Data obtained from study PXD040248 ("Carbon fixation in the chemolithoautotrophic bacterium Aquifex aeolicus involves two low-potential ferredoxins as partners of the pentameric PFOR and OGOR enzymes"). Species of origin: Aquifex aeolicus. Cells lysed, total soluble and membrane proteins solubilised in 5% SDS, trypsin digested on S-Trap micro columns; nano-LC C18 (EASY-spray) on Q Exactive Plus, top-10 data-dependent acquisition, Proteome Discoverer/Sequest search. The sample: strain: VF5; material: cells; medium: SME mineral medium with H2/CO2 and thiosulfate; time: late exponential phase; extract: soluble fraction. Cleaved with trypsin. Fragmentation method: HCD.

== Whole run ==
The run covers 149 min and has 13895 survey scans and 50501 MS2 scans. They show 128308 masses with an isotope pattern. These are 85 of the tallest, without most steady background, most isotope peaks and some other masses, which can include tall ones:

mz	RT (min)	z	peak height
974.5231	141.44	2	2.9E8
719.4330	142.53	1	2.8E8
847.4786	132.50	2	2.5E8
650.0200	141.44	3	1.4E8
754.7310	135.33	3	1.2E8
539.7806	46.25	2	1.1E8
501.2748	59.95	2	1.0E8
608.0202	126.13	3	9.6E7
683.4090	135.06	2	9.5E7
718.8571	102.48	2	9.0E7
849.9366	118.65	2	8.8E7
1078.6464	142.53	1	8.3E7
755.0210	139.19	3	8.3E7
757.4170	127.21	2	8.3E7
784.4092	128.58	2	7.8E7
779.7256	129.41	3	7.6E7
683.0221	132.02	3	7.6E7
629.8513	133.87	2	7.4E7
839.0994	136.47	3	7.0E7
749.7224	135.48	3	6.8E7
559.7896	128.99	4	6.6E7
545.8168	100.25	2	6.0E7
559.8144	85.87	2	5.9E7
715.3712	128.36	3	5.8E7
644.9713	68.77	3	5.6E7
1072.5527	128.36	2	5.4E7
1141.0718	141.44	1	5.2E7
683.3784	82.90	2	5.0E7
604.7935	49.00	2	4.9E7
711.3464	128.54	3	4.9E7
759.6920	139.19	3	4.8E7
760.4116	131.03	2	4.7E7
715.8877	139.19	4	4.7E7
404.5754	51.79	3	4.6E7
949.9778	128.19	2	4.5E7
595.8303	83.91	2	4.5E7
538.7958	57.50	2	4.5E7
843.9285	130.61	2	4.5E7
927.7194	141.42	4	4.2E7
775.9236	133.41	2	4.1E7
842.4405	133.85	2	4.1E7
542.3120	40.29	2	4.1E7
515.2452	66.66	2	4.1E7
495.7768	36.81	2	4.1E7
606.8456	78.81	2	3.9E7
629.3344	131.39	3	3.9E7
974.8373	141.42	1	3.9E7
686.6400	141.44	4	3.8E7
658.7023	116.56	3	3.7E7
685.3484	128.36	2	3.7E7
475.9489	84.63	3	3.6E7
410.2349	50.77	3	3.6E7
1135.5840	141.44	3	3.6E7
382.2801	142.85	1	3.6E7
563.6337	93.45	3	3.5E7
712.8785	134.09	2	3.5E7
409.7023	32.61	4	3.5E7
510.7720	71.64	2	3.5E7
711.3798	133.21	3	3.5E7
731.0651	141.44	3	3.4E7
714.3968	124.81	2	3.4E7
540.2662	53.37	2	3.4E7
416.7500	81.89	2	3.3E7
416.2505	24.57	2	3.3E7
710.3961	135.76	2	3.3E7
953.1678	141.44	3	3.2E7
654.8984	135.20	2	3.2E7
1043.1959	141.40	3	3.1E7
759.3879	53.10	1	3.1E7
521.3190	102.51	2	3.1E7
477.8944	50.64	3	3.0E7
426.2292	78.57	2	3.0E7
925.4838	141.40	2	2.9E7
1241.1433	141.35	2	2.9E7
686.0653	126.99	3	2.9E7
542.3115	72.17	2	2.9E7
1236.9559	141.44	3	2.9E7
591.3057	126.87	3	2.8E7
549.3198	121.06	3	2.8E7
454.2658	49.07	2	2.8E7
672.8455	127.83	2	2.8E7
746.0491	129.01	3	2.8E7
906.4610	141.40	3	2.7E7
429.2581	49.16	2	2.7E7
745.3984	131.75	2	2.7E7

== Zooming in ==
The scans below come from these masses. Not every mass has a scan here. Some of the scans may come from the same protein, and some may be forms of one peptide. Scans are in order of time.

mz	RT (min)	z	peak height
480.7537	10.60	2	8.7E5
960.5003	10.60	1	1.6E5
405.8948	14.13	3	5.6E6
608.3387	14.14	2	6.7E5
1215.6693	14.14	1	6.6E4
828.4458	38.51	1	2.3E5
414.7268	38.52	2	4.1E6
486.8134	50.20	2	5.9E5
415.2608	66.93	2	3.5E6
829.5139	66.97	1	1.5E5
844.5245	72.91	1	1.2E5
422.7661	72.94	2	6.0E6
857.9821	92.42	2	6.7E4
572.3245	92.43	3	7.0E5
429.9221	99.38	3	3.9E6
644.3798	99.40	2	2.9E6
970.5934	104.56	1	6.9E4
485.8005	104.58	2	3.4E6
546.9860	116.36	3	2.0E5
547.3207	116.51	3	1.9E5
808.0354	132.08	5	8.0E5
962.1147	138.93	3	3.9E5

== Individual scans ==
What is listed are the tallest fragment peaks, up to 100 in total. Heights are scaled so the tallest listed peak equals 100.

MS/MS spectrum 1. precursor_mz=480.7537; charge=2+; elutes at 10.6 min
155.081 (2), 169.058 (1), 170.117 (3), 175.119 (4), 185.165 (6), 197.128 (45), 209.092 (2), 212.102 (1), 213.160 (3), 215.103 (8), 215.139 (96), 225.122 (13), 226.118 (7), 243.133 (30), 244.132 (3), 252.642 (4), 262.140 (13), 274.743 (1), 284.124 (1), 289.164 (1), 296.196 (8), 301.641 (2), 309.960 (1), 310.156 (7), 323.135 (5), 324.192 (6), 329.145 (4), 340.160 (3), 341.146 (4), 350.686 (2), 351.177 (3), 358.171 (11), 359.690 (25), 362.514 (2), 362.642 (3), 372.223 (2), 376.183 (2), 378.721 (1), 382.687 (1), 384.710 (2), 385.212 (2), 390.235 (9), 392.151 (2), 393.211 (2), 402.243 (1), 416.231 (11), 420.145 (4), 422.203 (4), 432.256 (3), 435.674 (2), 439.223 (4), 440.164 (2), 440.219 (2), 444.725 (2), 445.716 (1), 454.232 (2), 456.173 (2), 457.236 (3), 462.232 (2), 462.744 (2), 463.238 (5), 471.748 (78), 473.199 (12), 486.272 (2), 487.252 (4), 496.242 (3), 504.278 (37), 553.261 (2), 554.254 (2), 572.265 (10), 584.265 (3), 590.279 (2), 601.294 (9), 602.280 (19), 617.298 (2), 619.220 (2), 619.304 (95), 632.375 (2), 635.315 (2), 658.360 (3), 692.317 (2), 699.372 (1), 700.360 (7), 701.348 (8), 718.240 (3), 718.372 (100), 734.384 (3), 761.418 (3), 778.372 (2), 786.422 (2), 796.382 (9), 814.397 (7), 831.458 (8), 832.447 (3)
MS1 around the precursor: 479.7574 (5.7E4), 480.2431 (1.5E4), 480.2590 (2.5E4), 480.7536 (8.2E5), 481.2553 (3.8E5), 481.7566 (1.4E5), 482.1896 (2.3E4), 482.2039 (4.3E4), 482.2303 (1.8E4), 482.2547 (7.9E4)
Peak assignments: 185.165 -> LV-CO internal; 213.160 -> LV internal; 215.103 -> VD internal; 215.139 -> a2; 225.122 -> b2-H2O; 243.133 -> b2; 244.132 -> y2-H2O; 252.642 -> y4++; 262.140 -> y2; 301.641 -> y5-NH3++; 310.156 -> y5++; 324.192 -> b3-H2O; 350.686 -> y6-H2O++; 351.177 -> y6-NH3++; 358.171 -> DNK internal; 359.690 -> y6++; 372.223 -> y3-H2O; 390.235 -> y3; 416.231 -> y7++; 439.223 -> b4-H2O; 471.748 -> prec-H2O++; 473.199 -> DNKD internal; 486.272 -> y4-H2O; 487.252 -> y4-NH3; 504.278 -> y4; 553.261 -> b5-H2O; 601.294 -> y5-H2O; 602.280 -> y5-NH3; 619.304 -> y5; 699.372 -> b6; 700.360 -> y6-H2O; 701.348 -> y6-NH3; 718.372 -> y6; 796.382 -> b7-H2O; 814.397 -> b7; 831.458 -> y7
Call: ELVDNKDK
Conf.: near certain
Further peaks fit a co-eluting peptide: QAESLKER, charge 2, m/z 480.76; its peaks: 175.119 -> y1; 329.145 -> b3; 432.256 -> y3; 632.375 -> y5; 761.418 -> y6; 832.447 -> y7

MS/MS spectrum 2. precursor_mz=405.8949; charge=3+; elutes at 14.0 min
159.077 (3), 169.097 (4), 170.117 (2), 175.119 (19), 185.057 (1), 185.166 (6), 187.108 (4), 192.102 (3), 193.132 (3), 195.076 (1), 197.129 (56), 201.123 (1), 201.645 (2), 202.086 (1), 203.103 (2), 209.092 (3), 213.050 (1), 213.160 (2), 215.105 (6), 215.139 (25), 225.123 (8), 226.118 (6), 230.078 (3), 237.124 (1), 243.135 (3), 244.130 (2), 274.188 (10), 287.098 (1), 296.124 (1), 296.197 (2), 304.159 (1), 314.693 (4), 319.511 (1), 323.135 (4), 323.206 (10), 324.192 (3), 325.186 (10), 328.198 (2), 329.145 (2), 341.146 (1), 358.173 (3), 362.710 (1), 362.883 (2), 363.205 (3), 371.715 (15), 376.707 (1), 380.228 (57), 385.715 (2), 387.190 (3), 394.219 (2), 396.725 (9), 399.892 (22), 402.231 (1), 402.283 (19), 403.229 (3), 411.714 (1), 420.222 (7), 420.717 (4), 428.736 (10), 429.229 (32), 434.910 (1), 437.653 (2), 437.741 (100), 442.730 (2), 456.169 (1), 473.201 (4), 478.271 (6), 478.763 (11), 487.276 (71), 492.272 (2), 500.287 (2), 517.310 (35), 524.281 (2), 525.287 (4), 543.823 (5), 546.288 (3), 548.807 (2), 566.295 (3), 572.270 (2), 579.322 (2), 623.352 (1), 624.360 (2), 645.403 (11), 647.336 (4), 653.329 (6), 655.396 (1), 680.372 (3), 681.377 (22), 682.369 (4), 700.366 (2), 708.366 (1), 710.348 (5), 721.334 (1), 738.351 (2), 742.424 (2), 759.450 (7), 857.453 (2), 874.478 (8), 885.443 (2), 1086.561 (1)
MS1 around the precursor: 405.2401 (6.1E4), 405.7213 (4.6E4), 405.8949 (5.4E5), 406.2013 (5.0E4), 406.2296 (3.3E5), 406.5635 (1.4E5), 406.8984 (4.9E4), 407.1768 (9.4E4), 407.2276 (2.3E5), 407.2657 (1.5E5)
Compared with scan 1, the neutral mass is about 255.17 Da heavier. The peaks in common include scan 1's b2. Moved by the same mass, divided by the ion's charge: that scan's y2 to 517.310 (y4 here), y3 to 645.403 (y5 here), y4 to 759.450 (y6 here), y4++ to 380.228 (y6++ here), y5 to 874.478 (y7 here).
Peak assignments: 175.119 -> y1; 185.166 -> LV-CO internal; 187.108 -> VD-CO internal; 193.132 -> y3-NH3++; 201.645 -> y3++; 213.160 -> LV internal; 215.105 -> VD internal; 215.139 -> a2; 225.123 -> b2-H2O; 230.078 -> DN internal; 243.135 -> b2; 244.130 -> KD internal; 274.188 -> y2; 314.693 -> y5-NH3++; 323.206 -> y5++; 324.192 -> b3-H2O; 325.186 -> y8+++; 329.145 -> VDN internal; 358.173 -> DNK internal; 362.883 -> y9+++; 371.715 -> y6-NH3++; 380.228 -> y6++; 399.892 -> prec-H2O+++; 402.283 -> y3; 428.736 -> y7-H2O++; 429.229 -> y7-NH3++; 437.741 -> y7++; 473.201 -> DNKD internal; 478.271 -> y8-H2O++; 478.763 -> y8-NH3++; 487.276 -> y8++; 500.287 -> y4-NH3; 517.310 -> y4; 543.823 -> y9++; 645.403 -> y5; 742.424 -> y6-NH3; 759.450 -> y6; 857.453 -> y7-NH3; 874.478 -> y7
Call: ELVDNKDKVR
Conf.: near certain

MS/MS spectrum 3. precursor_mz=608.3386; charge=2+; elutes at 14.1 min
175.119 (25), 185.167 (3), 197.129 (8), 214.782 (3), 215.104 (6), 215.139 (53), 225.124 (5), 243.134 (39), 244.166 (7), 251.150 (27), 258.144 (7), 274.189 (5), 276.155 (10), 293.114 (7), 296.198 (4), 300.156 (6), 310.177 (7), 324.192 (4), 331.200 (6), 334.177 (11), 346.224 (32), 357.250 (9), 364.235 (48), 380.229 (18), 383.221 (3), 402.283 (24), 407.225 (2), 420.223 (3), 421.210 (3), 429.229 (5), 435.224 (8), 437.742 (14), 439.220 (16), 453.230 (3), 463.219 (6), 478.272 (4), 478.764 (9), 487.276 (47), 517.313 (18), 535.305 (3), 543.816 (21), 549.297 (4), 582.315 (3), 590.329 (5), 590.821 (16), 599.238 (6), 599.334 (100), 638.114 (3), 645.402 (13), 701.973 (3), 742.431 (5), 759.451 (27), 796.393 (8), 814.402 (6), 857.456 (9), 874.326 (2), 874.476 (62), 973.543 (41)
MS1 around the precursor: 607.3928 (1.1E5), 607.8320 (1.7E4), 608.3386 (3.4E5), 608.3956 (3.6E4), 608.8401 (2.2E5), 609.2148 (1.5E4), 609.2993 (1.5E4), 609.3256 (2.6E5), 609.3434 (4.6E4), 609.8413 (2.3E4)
Same neutral mass as scan 2, at another charge and at about the same time. Recurring here: scan 2's y4, y5, y6, y6++, y7, y7++, y8++ and y9++.
Peak assignments: 175.119 -> y1; 215.104 -> VD internal; 215.139 -> a2; 225.124 -> b2-H2O; 243.134 -> b2; 274.189 -> y2; 324.192 -> b3-H2O; 380.229 -> y6++; 402.283 -> y3; 429.229 -> y7-NH3++; 437.742 -> y7++; 439.220 -> b4-H2O; 478.272 -> y8-H2O++; 478.764 -> y8-NH3++; 487.276 -> y8++; 517.313 -> y4; 535.305 -> y9-NH3++; 543.816 -> y9++; 599.334 -> prec-H2O++; 645.402 -> y5; 742.431 -> y6-NH3; 759.451 -> y6; 796.393 -> b7-H2O; 814.402 -> b7; 857.456 -> y7-NH3; 874.476 -> y7; 973.543 -> y8
Call: ELVDNKDKVR
Conf.: near certain

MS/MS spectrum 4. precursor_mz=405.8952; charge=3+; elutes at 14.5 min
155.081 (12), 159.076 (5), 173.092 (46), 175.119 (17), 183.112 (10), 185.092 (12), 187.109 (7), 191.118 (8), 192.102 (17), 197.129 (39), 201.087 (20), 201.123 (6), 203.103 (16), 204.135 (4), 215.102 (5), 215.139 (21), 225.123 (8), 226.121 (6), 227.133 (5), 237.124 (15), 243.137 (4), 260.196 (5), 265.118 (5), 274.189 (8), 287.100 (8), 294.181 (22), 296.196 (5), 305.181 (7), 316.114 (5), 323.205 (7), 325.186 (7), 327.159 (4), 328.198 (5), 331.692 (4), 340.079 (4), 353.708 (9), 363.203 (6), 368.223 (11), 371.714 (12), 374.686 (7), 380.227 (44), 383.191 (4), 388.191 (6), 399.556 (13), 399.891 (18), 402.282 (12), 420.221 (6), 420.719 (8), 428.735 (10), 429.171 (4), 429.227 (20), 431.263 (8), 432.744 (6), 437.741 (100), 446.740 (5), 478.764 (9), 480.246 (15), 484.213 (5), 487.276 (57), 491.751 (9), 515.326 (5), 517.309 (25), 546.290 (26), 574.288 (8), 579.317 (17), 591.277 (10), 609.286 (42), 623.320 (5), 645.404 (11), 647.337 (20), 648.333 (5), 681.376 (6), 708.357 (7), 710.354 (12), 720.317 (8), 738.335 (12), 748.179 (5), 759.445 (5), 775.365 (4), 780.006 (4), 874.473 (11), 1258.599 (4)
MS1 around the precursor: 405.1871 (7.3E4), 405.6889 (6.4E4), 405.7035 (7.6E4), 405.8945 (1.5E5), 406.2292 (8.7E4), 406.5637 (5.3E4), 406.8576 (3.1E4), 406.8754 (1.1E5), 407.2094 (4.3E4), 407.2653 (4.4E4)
Same precursor as scan 2 and at about the same time. Recurring here: that scan's y5, y5++, y6, y6++, y7, y7++, y8++ and y8+++.
Peak assignments: 175.119 -> y1; 215.139 -> a2; 225.123 -> b2-H2O; 274.189 -> y2; 323.205 -> y5++; 325.186 -> y8+++; 371.714 -> y6-NH3++; 380.227 -> y6++; 399.891 -> prec-H2O+++; 402.282 -> y3; 428.735 -> y7-H2O++; 429.227 -> y7-NH3++; 437.741 -> y7++; 478.764 -> y8-NH3++; 487.276 -> y8++; 517.309 -> y4; 645.404 -> y5; 759.445 -> y6; 874.473 -> y7
Call: ELVDNKDKVR
Conf.: near certain

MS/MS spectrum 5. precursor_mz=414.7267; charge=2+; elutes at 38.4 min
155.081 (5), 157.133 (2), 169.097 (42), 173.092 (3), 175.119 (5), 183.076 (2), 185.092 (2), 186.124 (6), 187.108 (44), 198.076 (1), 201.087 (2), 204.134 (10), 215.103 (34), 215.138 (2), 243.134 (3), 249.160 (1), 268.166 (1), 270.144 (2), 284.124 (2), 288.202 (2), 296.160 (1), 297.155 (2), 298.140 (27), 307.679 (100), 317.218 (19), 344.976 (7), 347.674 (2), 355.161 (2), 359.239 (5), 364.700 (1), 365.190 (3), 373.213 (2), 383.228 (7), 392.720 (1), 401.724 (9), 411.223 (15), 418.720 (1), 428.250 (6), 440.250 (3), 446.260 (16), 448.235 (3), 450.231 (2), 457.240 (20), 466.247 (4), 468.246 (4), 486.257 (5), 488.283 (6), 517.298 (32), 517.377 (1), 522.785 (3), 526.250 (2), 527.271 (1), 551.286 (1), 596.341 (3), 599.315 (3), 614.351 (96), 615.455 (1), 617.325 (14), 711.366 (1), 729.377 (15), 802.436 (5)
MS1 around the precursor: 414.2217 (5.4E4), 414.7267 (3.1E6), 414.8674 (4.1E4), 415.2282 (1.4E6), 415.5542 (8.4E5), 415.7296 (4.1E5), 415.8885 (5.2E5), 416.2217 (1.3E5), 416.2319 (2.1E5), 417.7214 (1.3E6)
Peak assignments: 169.097 -> PA internal; 173.092 -> AE-CO internal; 183.076 -> AE-H2O internal; 186.124 -> y2-H2O; 187.108 -> a2; 201.087 -> AE internal; 204.134 -> y2; 215.103 -> b2; 215.138 -> EL-CO internal; 243.134 -> EL internal; 284.124 -> DPA internal; 298.140 -> PAE internal; 307.679 -> y6++; 317.218 -> y3; 365.190 -> y7++; 411.223 -> PAEL internal; 428.250 -> y4-H2O; 446.260 -> y4; 468.246 -> PAELG internal; 517.298 -> y5; 596.341 -> y6-H2O; 614.351 -> y6; 711.366 -> y7-H2O; 729.377 -> y7
Call: VDPAELGK
Conf.: near certain

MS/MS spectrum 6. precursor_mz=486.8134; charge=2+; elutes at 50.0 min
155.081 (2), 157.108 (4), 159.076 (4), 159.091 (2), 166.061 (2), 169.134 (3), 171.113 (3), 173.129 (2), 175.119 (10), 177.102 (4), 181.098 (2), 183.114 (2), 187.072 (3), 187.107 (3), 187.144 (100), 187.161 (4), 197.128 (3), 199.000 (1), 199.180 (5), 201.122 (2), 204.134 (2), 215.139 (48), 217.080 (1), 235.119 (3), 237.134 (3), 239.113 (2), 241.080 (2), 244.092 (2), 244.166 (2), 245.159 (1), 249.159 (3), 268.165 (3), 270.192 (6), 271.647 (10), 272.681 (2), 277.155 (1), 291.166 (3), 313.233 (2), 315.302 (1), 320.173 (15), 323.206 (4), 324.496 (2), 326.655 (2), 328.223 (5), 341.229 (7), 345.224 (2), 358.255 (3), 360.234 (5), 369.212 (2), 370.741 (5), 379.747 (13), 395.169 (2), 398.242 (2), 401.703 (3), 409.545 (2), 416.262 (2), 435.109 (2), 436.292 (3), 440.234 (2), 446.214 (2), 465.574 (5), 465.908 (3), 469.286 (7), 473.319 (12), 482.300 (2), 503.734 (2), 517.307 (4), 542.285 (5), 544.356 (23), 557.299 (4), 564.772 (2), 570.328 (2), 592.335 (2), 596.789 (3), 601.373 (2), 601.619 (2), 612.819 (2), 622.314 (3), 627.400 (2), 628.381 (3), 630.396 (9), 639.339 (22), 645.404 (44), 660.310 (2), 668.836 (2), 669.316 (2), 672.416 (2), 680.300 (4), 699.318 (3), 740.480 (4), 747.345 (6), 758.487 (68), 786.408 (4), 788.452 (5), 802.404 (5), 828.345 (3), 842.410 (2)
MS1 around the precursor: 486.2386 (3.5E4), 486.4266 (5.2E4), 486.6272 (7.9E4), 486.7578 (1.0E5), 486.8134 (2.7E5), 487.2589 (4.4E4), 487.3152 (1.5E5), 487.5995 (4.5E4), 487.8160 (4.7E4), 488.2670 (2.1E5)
Peak assignments: 171.113 -> IG internal; 187.144 -> a2; 197.128 -> b2-H2O; 215.139 -> b2; 272.681 -> y5++; 323.206 -> y6++; 328.223 -> b3; 360.234 -> y3; 370.741 -> y7-H2O++; 379.747 -> y7++; 436.292 -> y8++; 473.319 -> y4; 482.300 -> b5-H2O; 544.356 -> y5; 628.381 -> y6-NH3; 645.404 -> y6; 740.480 -> y7-H2O; 758.487 -> y7
Call: TILTAIGRK
Conf.: near certain

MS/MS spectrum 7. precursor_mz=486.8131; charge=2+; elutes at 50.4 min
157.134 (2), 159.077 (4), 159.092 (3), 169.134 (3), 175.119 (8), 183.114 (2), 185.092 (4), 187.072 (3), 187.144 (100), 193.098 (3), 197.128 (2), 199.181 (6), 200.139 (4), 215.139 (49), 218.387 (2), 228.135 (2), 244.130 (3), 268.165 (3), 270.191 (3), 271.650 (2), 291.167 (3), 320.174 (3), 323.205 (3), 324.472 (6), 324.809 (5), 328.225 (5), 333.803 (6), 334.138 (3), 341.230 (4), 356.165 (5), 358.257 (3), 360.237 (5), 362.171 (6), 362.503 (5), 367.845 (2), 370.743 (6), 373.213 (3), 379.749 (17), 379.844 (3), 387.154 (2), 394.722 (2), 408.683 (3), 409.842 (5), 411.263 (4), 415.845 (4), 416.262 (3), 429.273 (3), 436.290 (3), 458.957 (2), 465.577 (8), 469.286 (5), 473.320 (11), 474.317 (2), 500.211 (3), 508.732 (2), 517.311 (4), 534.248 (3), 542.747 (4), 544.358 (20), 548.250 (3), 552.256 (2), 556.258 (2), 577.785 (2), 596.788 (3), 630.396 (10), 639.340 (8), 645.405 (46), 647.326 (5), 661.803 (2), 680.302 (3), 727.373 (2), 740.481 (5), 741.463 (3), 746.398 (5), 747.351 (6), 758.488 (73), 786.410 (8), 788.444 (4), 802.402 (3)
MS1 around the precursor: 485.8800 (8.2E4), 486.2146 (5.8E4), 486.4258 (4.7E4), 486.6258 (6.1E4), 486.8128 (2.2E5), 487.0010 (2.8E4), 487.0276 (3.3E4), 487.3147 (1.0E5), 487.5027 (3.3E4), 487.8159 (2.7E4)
Same precursor as scan 6 and at about the same time. Recurring here: that scan's y3, y4, y5, y6, y6++, y7, y7++ and y8++.
Peak assignments: 187.144 -> a2; 197.128 -> b2-H2O; 215.139 -> b2; 323.205 -> y6++; 328.225 -> b3; 360.237 -> y3; 370.743 -> y7-H2O++; 379.749 -> y7++; 411.263 -> b4-H2O; 429.273 -> b4; 436.290 -> y8++; 473.320 -> y4; 544.358 -> y5; 645.405 -> y6; 740.481 -> y7-H2O; 741.463 -> y7-NH3; 758.488 -> y7
Call: TILTAIGRK
Conf.: near certain

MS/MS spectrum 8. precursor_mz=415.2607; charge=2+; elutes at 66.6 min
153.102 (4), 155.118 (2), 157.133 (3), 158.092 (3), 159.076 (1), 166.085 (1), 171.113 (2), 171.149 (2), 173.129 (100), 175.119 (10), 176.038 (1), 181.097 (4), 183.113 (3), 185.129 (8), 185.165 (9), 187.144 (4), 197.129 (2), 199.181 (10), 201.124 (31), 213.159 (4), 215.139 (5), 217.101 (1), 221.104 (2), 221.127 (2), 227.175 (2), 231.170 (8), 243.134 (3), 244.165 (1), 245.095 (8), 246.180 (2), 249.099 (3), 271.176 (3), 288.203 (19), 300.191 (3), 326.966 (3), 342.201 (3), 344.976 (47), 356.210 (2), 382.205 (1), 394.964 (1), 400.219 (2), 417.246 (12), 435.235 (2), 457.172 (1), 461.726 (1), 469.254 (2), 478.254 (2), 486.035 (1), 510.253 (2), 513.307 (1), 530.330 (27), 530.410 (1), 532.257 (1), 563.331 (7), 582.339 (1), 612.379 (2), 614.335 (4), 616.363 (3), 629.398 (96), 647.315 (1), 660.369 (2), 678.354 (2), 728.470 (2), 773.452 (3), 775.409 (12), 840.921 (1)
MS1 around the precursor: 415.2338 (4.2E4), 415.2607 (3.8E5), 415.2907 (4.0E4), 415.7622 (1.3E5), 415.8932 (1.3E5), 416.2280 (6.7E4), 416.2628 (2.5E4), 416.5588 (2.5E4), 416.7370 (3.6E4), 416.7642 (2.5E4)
Peak assignments: 158.092 -> y1-NH3; 173.129 -> a2; 175.119 -> y1; 183.113 -> b2-H2O; 185.165 -> VI-CO internal; 201.124 -> b2; 213.159 -> VI internal; 215.139 -> IE-CO internal; 243.134 -> IE internal; 271.176 -> y2-NH3; 288.203 -> y2; 300.191 -> b3; 342.201 -> VIE internal; 400.219 -> y3-NH3; 417.246 -> y3; 513.307 -> y4-NH3; 530.330 -> y4; 629.398 -> y5; 728.470 -> y6
Call: TVVIELR
Conf.: near certain

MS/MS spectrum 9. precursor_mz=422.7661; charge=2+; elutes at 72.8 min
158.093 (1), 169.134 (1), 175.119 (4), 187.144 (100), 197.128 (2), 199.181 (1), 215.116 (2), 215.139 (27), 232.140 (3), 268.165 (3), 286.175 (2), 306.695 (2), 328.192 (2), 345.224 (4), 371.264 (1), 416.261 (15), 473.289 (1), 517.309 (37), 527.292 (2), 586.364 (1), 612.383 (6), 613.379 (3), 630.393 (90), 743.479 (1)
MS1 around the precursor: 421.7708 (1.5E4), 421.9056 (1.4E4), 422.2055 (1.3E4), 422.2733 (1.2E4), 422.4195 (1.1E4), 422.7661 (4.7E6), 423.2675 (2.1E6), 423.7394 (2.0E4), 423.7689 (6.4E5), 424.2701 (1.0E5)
Relative to scan 7, the neutral mass is about 128.09 Da lighter. The peaks in common include that scan's b2. Shifted by that mass: that scan's y3 to 232.140 (y2 here), y4 to 345.224 (y3 here), y5 to 416.261 (y4 here), y6 to 517.309 (y5 here), y7 to 630.393 (y6 here).
Peak assignments: 158.093 -> y1-NH3; 175.119 -> y1; 187.144 -> a2; 197.128 -> b2-H2O; 215.116 -> y2-NH3; 215.139 -> b2; 232.140 -> y2; 268.165 -> LTA-H2O internal; 286.175 -> LTA internal; 306.695 -> y6-H2O++; 345.224 -> y3; 416.261 -> y4; 517.309 -> y5; 612.383 -> y6-H2O; 630.393 -> y6; 743.479 -> y7
Call: TILTAIGR
Conf.: near certain

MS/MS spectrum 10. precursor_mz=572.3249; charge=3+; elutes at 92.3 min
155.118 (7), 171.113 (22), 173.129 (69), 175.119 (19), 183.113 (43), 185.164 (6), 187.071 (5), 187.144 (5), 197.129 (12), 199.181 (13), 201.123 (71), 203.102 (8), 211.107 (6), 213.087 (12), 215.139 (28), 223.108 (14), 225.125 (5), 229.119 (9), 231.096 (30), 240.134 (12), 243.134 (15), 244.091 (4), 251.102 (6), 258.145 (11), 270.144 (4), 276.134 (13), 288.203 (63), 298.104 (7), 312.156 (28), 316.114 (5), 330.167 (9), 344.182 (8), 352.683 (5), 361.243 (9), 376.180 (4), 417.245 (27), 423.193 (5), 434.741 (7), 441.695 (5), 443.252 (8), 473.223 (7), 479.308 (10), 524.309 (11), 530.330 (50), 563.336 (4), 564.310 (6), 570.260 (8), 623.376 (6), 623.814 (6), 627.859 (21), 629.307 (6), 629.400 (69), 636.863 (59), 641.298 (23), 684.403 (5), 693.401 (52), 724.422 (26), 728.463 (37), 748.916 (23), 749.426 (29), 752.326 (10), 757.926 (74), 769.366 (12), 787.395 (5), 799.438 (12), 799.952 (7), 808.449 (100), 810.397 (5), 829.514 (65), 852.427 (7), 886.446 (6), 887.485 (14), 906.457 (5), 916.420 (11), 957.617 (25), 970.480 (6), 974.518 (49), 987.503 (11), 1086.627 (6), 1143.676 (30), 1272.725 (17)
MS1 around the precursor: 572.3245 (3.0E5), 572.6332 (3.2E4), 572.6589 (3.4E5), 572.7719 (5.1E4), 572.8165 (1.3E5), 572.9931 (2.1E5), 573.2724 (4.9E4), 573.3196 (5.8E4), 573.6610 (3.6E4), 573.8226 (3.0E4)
Relative to scan 8, this peptide measures about 885.45 Da heavier. Recurring here: scan 8's y1, y2, y3, y4, y5 and y6.
Peak assignments: 173.129 -> a2; 175.119 -> y1; 183.113 -> b2-H2O; 187.071 -> EG internal; 201.123 -> b2; 203.102 -> TE-CO internal; 213.087 -> TE-H2O internal; 215.139 -> EI-CO internal; 225.125 -> EI-H2O internal; 231.096 -> TE internal; 240.134 -> EK-H2O internal; 243.134 -> EI internal; 258.145 -> EK internal; 288.203 -> y2; 298.104 -> EGE-H2O internal; 312.156 -> b3-H2O; 316.114 -> EGE internal; 330.167 -> b3; 344.182 -> TEI internal; 417.245 -> y3; 443.252 -> b4; 473.223 -> TEIE internal; 479.308 -> y8++; 530.330 -> y4; 563.336 -> y10-H2O++; 627.859 -> y11-H2O++; 629.307 -> b6; 629.400 -> y5; 636.863 -> y11++; 684.403 -> y12-H2O++; 693.401 -> y12++; 728.463 -> y6; 748.916 -> y13-H2O++; 757.926 -> y13++; 799.438 -> y14-H2O++; 808.449 -> y14++; 829.514 -> y7; 886.446 -> b8; 957.617 -> y8; 970.480 -> b9-NH3; 987.503 -> b9; 1143.676 -> y10; 1272.725 -> y11
Call: VTEIEGEKTVVIELR
Conf.: near certain

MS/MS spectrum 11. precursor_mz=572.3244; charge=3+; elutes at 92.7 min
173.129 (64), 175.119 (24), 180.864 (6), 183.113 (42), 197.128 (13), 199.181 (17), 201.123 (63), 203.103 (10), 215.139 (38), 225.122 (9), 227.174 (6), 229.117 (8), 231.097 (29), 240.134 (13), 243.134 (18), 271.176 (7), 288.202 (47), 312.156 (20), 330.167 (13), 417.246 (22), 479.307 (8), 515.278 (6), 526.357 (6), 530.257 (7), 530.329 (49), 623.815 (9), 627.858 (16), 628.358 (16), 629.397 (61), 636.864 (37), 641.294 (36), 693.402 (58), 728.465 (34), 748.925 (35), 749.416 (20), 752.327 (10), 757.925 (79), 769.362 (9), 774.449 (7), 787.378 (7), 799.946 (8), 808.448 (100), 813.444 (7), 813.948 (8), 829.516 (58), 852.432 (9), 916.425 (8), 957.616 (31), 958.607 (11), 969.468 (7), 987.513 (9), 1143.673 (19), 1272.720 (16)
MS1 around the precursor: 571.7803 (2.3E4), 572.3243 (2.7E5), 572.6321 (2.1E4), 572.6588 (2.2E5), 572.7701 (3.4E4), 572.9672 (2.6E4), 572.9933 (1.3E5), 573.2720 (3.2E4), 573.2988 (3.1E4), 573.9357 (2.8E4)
Same precursor as scan 10 and at about the same time. The peaks in common include that scan's y8, y8++, y10, y11, y11++, y12++, y13++ and y14++.
Peak assignments: 173.129 -> a2; 175.119 -> y1; 183.113 -> b2-H2O; 201.123 -> b2; 203.103 -> TE-CO internal; 215.139 -> EI-CO internal; 225.122 -> EI-H2O internal; 231.097 -> TE internal; 243.134 -> EI internal; 271.176 -> y2-NH3; 288.202 -> y2; 312.156 -> b3-H2O; 330.167 -> b3; 417.246 -> y3; 479.307 -> y8++; 530.329 -> y4; 627.858 -> y11-H2O++; 628.358 -> y11-H2O++ iso1; 629.397 -> y5; 636.864 -> y11++; 693.402 -> y12++; 728.465 -> y6; 748.925 -> y13-H2O++; 749.416 -> y13-NH3++; 757.925 -> y13++; 799.946 -> y14-NH3++; 808.448 -> y14++; 829.516 -> y7; 957.616 -> y8; 987.513 -> b9; 1143.673 -> y10; 1272.720 -> y11
Call: VTEIEGEKTVVIELR
Conf.: near certain

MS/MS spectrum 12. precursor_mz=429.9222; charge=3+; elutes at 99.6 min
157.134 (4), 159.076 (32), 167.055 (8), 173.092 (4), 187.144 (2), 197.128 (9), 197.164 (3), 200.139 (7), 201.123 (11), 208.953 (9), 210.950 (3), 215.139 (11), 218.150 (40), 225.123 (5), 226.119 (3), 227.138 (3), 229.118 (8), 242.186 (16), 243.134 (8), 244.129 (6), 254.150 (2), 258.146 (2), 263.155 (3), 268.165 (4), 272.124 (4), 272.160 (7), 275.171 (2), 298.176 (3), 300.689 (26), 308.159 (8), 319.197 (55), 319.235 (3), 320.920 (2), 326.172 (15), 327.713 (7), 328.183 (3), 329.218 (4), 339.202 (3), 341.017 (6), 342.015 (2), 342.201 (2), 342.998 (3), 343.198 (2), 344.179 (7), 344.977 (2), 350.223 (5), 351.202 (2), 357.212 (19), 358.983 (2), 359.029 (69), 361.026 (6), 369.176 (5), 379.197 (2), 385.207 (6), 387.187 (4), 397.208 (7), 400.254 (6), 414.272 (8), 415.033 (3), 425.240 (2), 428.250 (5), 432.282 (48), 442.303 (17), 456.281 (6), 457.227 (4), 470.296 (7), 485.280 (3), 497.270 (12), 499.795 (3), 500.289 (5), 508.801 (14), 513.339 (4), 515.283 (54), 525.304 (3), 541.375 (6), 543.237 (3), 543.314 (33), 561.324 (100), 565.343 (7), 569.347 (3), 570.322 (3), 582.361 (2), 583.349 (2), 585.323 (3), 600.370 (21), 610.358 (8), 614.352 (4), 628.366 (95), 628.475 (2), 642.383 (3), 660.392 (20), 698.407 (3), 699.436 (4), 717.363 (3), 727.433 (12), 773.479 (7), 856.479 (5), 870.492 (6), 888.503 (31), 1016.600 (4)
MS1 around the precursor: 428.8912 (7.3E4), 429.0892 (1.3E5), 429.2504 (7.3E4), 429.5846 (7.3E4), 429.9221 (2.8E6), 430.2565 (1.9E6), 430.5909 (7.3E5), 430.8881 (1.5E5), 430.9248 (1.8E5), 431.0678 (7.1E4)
Peak assignments: 159.076 -> b2; 173.092 -> TA internal; 187.144 -> LT-CO internal; 197.128 -> LT-H2O internal; 200.139 -> y2-H2O; 201.123 -> y2-NH3; 215.139 -> LT internal; 218.150 -> y2; 225.123 -> EL-H2O internal; 229.118 -> DI internal; 242.186 -> LK internal; 243.134 -> EL internal; 244.129 -> KD internal; 254.150 -> b3-H2O; 258.146 -> b5++; 272.160 -> b3; 319.197 -> y3; 326.172 -> ELT-H2O internal; 342.201 -> IVE internal; 344.179 -> ELT internal; 357.212 -> LKD internal; 400.254 -> b4; 414.272 -> y4-H2O; 428.250 -> ALKD internal; 432.282 -> y4; 456.281 -> KDIV internal; 457.227 -> DIVE internal; 470.296 -> LKDI internal; 485.280 -> b9++; 497.270 -> b5-H2O; 499.795 -> y9-H2O++; 500.289 -> y9-NH3++; 508.801 -> y9++; 515.283 -> b5; 543.314 -> y5-H2O; 561.324 -> y5; 565.343 -> y10++; 600.370 -> a6; 610.358 -> b6-H2O; 628.366 -> b6; 642.383 -> y6-H2O; 660.392 -> y6; 699.436 -> a7; 727.433 -> b7; 773.479 -> y7; 856.479 -> b8; 870.492 -> y8-H2O; 888.503 -> y8; 1016.600 -> y9
Call: SALKDIVELTAK
Conf.: near certain

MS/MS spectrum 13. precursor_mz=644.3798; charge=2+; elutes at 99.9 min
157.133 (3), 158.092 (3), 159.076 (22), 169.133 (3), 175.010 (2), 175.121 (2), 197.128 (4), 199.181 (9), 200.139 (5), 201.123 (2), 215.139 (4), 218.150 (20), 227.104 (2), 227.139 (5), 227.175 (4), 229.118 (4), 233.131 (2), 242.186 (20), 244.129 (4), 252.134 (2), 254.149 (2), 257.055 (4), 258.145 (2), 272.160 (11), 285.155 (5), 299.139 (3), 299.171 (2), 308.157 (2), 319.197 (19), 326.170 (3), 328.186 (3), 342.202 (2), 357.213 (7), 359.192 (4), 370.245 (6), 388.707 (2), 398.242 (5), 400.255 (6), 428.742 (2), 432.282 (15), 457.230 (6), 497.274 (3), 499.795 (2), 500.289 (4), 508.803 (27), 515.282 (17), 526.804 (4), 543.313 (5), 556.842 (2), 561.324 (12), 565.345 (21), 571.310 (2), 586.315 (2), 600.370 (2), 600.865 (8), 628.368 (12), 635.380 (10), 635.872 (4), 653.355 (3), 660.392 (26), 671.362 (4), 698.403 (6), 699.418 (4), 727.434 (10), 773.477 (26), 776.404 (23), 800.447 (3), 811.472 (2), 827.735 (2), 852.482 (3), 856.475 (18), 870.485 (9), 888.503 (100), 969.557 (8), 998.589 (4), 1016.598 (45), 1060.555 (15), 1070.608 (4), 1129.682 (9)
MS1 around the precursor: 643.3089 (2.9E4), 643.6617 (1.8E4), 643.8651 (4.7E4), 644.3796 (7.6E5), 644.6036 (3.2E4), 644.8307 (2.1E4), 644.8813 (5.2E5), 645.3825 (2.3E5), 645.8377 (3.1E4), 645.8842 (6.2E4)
Same neutral mass as scan 12, at another charge and at about the same time. The peaks in common include that scan's y4, y5, y6, y7, y8, y9, y9++ and y10++.
Peak assignments: 159.076 -> b2; 197.128 -> LT-H2O internal; 200.139 -> y2-H2O; 201.123 -> y2-NH3; 215.139 -> LT internal; 218.150 -> y2; 229.118 -> DI internal; 242.186 -> LK internal; 244.129 -> KD internal; 254.149 -> b3-H2O; 272.160 -> b3; 319.197 -> y3; 328.186 -> DIV internal; 342.202 -> IVE internal; 357.213 -> LKD internal; 400.255 -> b4; 428.742 -> b8++; 432.282 -> y4; 457.230 -> DIVE internal; 497.274 -> b5-H2O; 499.795 -> y9-H2O++; 500.289 -> y9-NH3++; 508.803 -> y9++; 515.282 -> b5; 526.804 -> b10-H2O++; 543.313 -> y5-H2O; 561.324 -> y5; 565.345 -> y10++; 600.370 -> a6; 600.865 -> y11++; 628.368 -> b6; 635.380 -> prec-H2O++; 635.872 -> prec-NH3++; 660.392 -> y6; 727.434 -> b7; 773.477 -> y7; 856.475 -> b8; 870.485 -> y8-H2O; 888.503 -> y8; 969.557 -> b9; 998.589 -> y9-H2O; 1016.598 -> y9; 1070.608 -> b10; 1129.682 -> y10
Call: SALKDIVELTAK
Conf.: near certain

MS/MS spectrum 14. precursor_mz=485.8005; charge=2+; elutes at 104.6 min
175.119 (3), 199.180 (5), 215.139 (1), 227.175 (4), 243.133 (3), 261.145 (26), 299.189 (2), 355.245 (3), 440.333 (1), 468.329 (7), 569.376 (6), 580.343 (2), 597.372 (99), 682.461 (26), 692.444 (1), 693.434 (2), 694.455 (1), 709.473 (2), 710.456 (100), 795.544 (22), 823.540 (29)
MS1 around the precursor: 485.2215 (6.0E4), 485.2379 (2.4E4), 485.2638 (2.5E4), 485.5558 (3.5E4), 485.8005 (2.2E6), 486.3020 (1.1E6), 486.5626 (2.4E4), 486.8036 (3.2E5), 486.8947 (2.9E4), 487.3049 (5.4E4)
Peak assignments: 199.180 -> IL-CO internal; 227.175 -> IL internal; 243.133 -> y2-H2O; 261.145 -> y2; 299.189 -> b5++; 355.245 -> b3; 440.333 -> a4; 468.329 -> b4; 569.376 -> a5; 580.343 -> b5-NH3; 597.372 -> b5; 682.461 -> a6; 692.444 -> b6-H2O; 693.434 -> b6-NH3; 710.456 -> b6; 795.544 -> a7; 823.540 -> b7
Call: RVVLEILE
Conf.: near certain

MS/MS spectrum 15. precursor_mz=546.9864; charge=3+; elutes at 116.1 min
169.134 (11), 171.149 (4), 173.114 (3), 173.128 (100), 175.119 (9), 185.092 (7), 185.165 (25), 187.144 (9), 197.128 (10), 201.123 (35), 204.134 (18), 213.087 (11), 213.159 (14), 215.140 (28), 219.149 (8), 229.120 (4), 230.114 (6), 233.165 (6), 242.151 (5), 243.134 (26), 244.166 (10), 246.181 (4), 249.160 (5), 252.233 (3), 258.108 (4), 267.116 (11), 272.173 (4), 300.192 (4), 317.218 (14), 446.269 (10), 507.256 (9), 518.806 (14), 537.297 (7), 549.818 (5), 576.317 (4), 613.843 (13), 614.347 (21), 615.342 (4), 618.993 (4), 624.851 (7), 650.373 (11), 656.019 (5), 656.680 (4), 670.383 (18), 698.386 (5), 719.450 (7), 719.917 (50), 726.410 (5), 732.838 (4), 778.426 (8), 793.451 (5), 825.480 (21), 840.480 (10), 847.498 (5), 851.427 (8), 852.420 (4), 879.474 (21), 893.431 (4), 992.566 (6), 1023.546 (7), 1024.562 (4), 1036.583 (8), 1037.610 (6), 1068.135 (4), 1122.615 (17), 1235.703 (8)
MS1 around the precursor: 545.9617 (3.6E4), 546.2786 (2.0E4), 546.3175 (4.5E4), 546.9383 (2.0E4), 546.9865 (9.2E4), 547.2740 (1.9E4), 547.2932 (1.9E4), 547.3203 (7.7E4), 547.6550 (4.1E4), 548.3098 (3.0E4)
Against scan 5, this peptide measures about 810.50 Da heavier. Shared peaks include scan 5's y2, y3 and y6.
Peak assignments: 173.128 -> a2; 201.123 -> b2; 204.134 -> y2; 300.192 -> b3; 317.218 -> y3; 613.843 -> y11++; 614.347 -> y6; 670.383 -> y12++; 719.917 -> y13++
Call: TVVIELRVDPAELGK
Conf.: very likely

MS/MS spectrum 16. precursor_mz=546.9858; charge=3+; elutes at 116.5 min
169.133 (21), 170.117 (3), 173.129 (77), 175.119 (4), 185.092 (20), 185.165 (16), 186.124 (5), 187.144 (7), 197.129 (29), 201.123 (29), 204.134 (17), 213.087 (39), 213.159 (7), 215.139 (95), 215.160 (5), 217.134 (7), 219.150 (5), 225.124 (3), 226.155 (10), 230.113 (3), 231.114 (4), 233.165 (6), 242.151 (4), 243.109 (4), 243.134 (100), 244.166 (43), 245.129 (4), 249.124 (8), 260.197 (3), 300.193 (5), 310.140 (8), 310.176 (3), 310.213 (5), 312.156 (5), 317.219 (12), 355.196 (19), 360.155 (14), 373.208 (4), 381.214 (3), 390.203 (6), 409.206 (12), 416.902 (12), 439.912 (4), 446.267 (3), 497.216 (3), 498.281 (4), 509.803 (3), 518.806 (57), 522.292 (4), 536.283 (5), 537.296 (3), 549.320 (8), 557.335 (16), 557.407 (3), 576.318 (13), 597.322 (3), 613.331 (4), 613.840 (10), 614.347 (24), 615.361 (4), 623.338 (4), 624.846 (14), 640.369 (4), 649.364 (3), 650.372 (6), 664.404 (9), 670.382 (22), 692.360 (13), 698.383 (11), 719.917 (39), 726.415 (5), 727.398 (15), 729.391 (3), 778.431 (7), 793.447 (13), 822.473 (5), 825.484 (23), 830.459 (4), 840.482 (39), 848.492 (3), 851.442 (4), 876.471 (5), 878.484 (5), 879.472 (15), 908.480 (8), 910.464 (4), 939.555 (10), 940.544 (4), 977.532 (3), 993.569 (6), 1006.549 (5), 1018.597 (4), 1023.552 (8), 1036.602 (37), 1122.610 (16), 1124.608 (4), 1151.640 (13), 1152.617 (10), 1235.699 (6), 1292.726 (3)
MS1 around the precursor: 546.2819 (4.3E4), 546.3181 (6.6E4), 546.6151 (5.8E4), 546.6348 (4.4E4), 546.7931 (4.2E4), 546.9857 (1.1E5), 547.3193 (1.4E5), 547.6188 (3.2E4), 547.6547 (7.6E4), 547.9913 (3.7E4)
Same precursor as scan 15 and at about the same time. The peaks in common include that scan's b2, b3, y2, y3, y6, y11++, y12++ and y13++.
Peak assignments: 173.129 -> a2; 186.124 -> y2-H2O; 201.123 -> b2; 204.134 -> y2; 300.193 -> b3; 317.219 -> y3; 549.320 -> y10++; 597.322 -> y6-NH3; 613.840 -> y11++; 614.347 -> y6; 670.382 -> y12++; 719.917 -> y13++
Call: TVVIELRVDPAELGK
Conf.: near certain

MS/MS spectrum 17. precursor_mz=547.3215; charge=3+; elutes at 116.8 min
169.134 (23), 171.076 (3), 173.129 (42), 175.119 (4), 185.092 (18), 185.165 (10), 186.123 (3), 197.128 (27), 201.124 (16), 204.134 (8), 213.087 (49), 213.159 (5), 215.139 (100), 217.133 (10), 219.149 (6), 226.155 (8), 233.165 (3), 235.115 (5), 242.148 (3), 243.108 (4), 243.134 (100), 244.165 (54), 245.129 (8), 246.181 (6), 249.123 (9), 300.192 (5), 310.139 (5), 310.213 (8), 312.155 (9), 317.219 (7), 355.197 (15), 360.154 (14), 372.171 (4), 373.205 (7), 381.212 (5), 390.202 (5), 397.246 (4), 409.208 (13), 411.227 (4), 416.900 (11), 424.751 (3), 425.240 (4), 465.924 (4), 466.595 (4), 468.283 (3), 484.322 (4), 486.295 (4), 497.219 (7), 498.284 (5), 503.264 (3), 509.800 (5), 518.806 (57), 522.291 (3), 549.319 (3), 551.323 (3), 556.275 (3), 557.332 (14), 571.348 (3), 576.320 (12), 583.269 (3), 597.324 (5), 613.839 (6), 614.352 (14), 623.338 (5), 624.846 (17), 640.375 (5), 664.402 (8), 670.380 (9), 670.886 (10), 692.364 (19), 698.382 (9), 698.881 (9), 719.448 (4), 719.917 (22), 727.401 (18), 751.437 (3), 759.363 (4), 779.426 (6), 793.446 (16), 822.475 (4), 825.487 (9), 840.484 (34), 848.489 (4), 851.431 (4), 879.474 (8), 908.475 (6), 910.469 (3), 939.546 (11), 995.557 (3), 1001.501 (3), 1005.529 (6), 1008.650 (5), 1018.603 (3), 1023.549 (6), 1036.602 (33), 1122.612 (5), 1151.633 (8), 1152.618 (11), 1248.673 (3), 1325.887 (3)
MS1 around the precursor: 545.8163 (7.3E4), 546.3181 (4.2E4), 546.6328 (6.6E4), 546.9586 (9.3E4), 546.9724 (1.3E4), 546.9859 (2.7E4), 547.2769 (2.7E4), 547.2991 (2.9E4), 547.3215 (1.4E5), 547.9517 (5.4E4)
Peak assignments: 173.129 -> a2; 186.123 -> y2-H2O; 201.124 -> b2; 204.134 -> y2; 300.192 -> b3; 317.219 -> y3; 397.246 -> b7-H2O++; 549.319 -> y10++; 597.324 -> y6-NH3; 613.839 -> y11++; 614.352 -> y6; 670.380 -> y12++; 670.886 -> y12++ iso1; 719.917 -> y13++
Call: TVVIELRVDPAELGK with an M+1 precursor
Conf.: very likely

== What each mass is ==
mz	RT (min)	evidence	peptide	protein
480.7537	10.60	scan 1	ELVDNKDK	khpA
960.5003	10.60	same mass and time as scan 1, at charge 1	ELVDNKDK	khpA
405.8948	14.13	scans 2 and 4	ELVDNKDKVR	khpA
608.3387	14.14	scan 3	ELVDNKDKVR	khpA
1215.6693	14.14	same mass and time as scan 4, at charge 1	ELVDNKDKVR	khpA
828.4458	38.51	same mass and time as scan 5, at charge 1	VDPAELGK	khpA
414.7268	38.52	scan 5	VDPAELGK	khpA
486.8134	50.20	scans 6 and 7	TILTAIGRK	khpA
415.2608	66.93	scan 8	TVVIELR	khpA
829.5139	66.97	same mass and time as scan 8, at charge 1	TVVIELR	khpA
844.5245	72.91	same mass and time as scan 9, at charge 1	TILTAIGR	khpA
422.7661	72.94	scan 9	TILTAIGR	khpA
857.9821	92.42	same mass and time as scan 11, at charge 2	VTEIEGEKTVVIELR	khpA
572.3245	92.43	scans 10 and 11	VTEIEGEKTVVIELR	khpA
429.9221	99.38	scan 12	SALKDIVELTAK	khpA
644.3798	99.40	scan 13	SALKDIVELTAK	khpA
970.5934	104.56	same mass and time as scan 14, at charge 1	RVVLEILE	khpA
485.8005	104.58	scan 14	RVVLEILE	khpA
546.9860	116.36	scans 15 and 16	TVVIELRVDPAELGK	khpA
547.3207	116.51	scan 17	TVVIELRVDPAELGK with an M+1 precursor	khpA
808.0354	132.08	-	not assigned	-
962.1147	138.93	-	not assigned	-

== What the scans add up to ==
- Scans 1, 2, 3, 4, 5, 6, 7, 8, 9, 10, 11, 12, 13, 14, 15, 16 and 17: 10 peptides of RNA-binding protein KhpA (khpA, O66524). These scans cover residues 2-46, 60-68 and 72-79 of its 79 residues.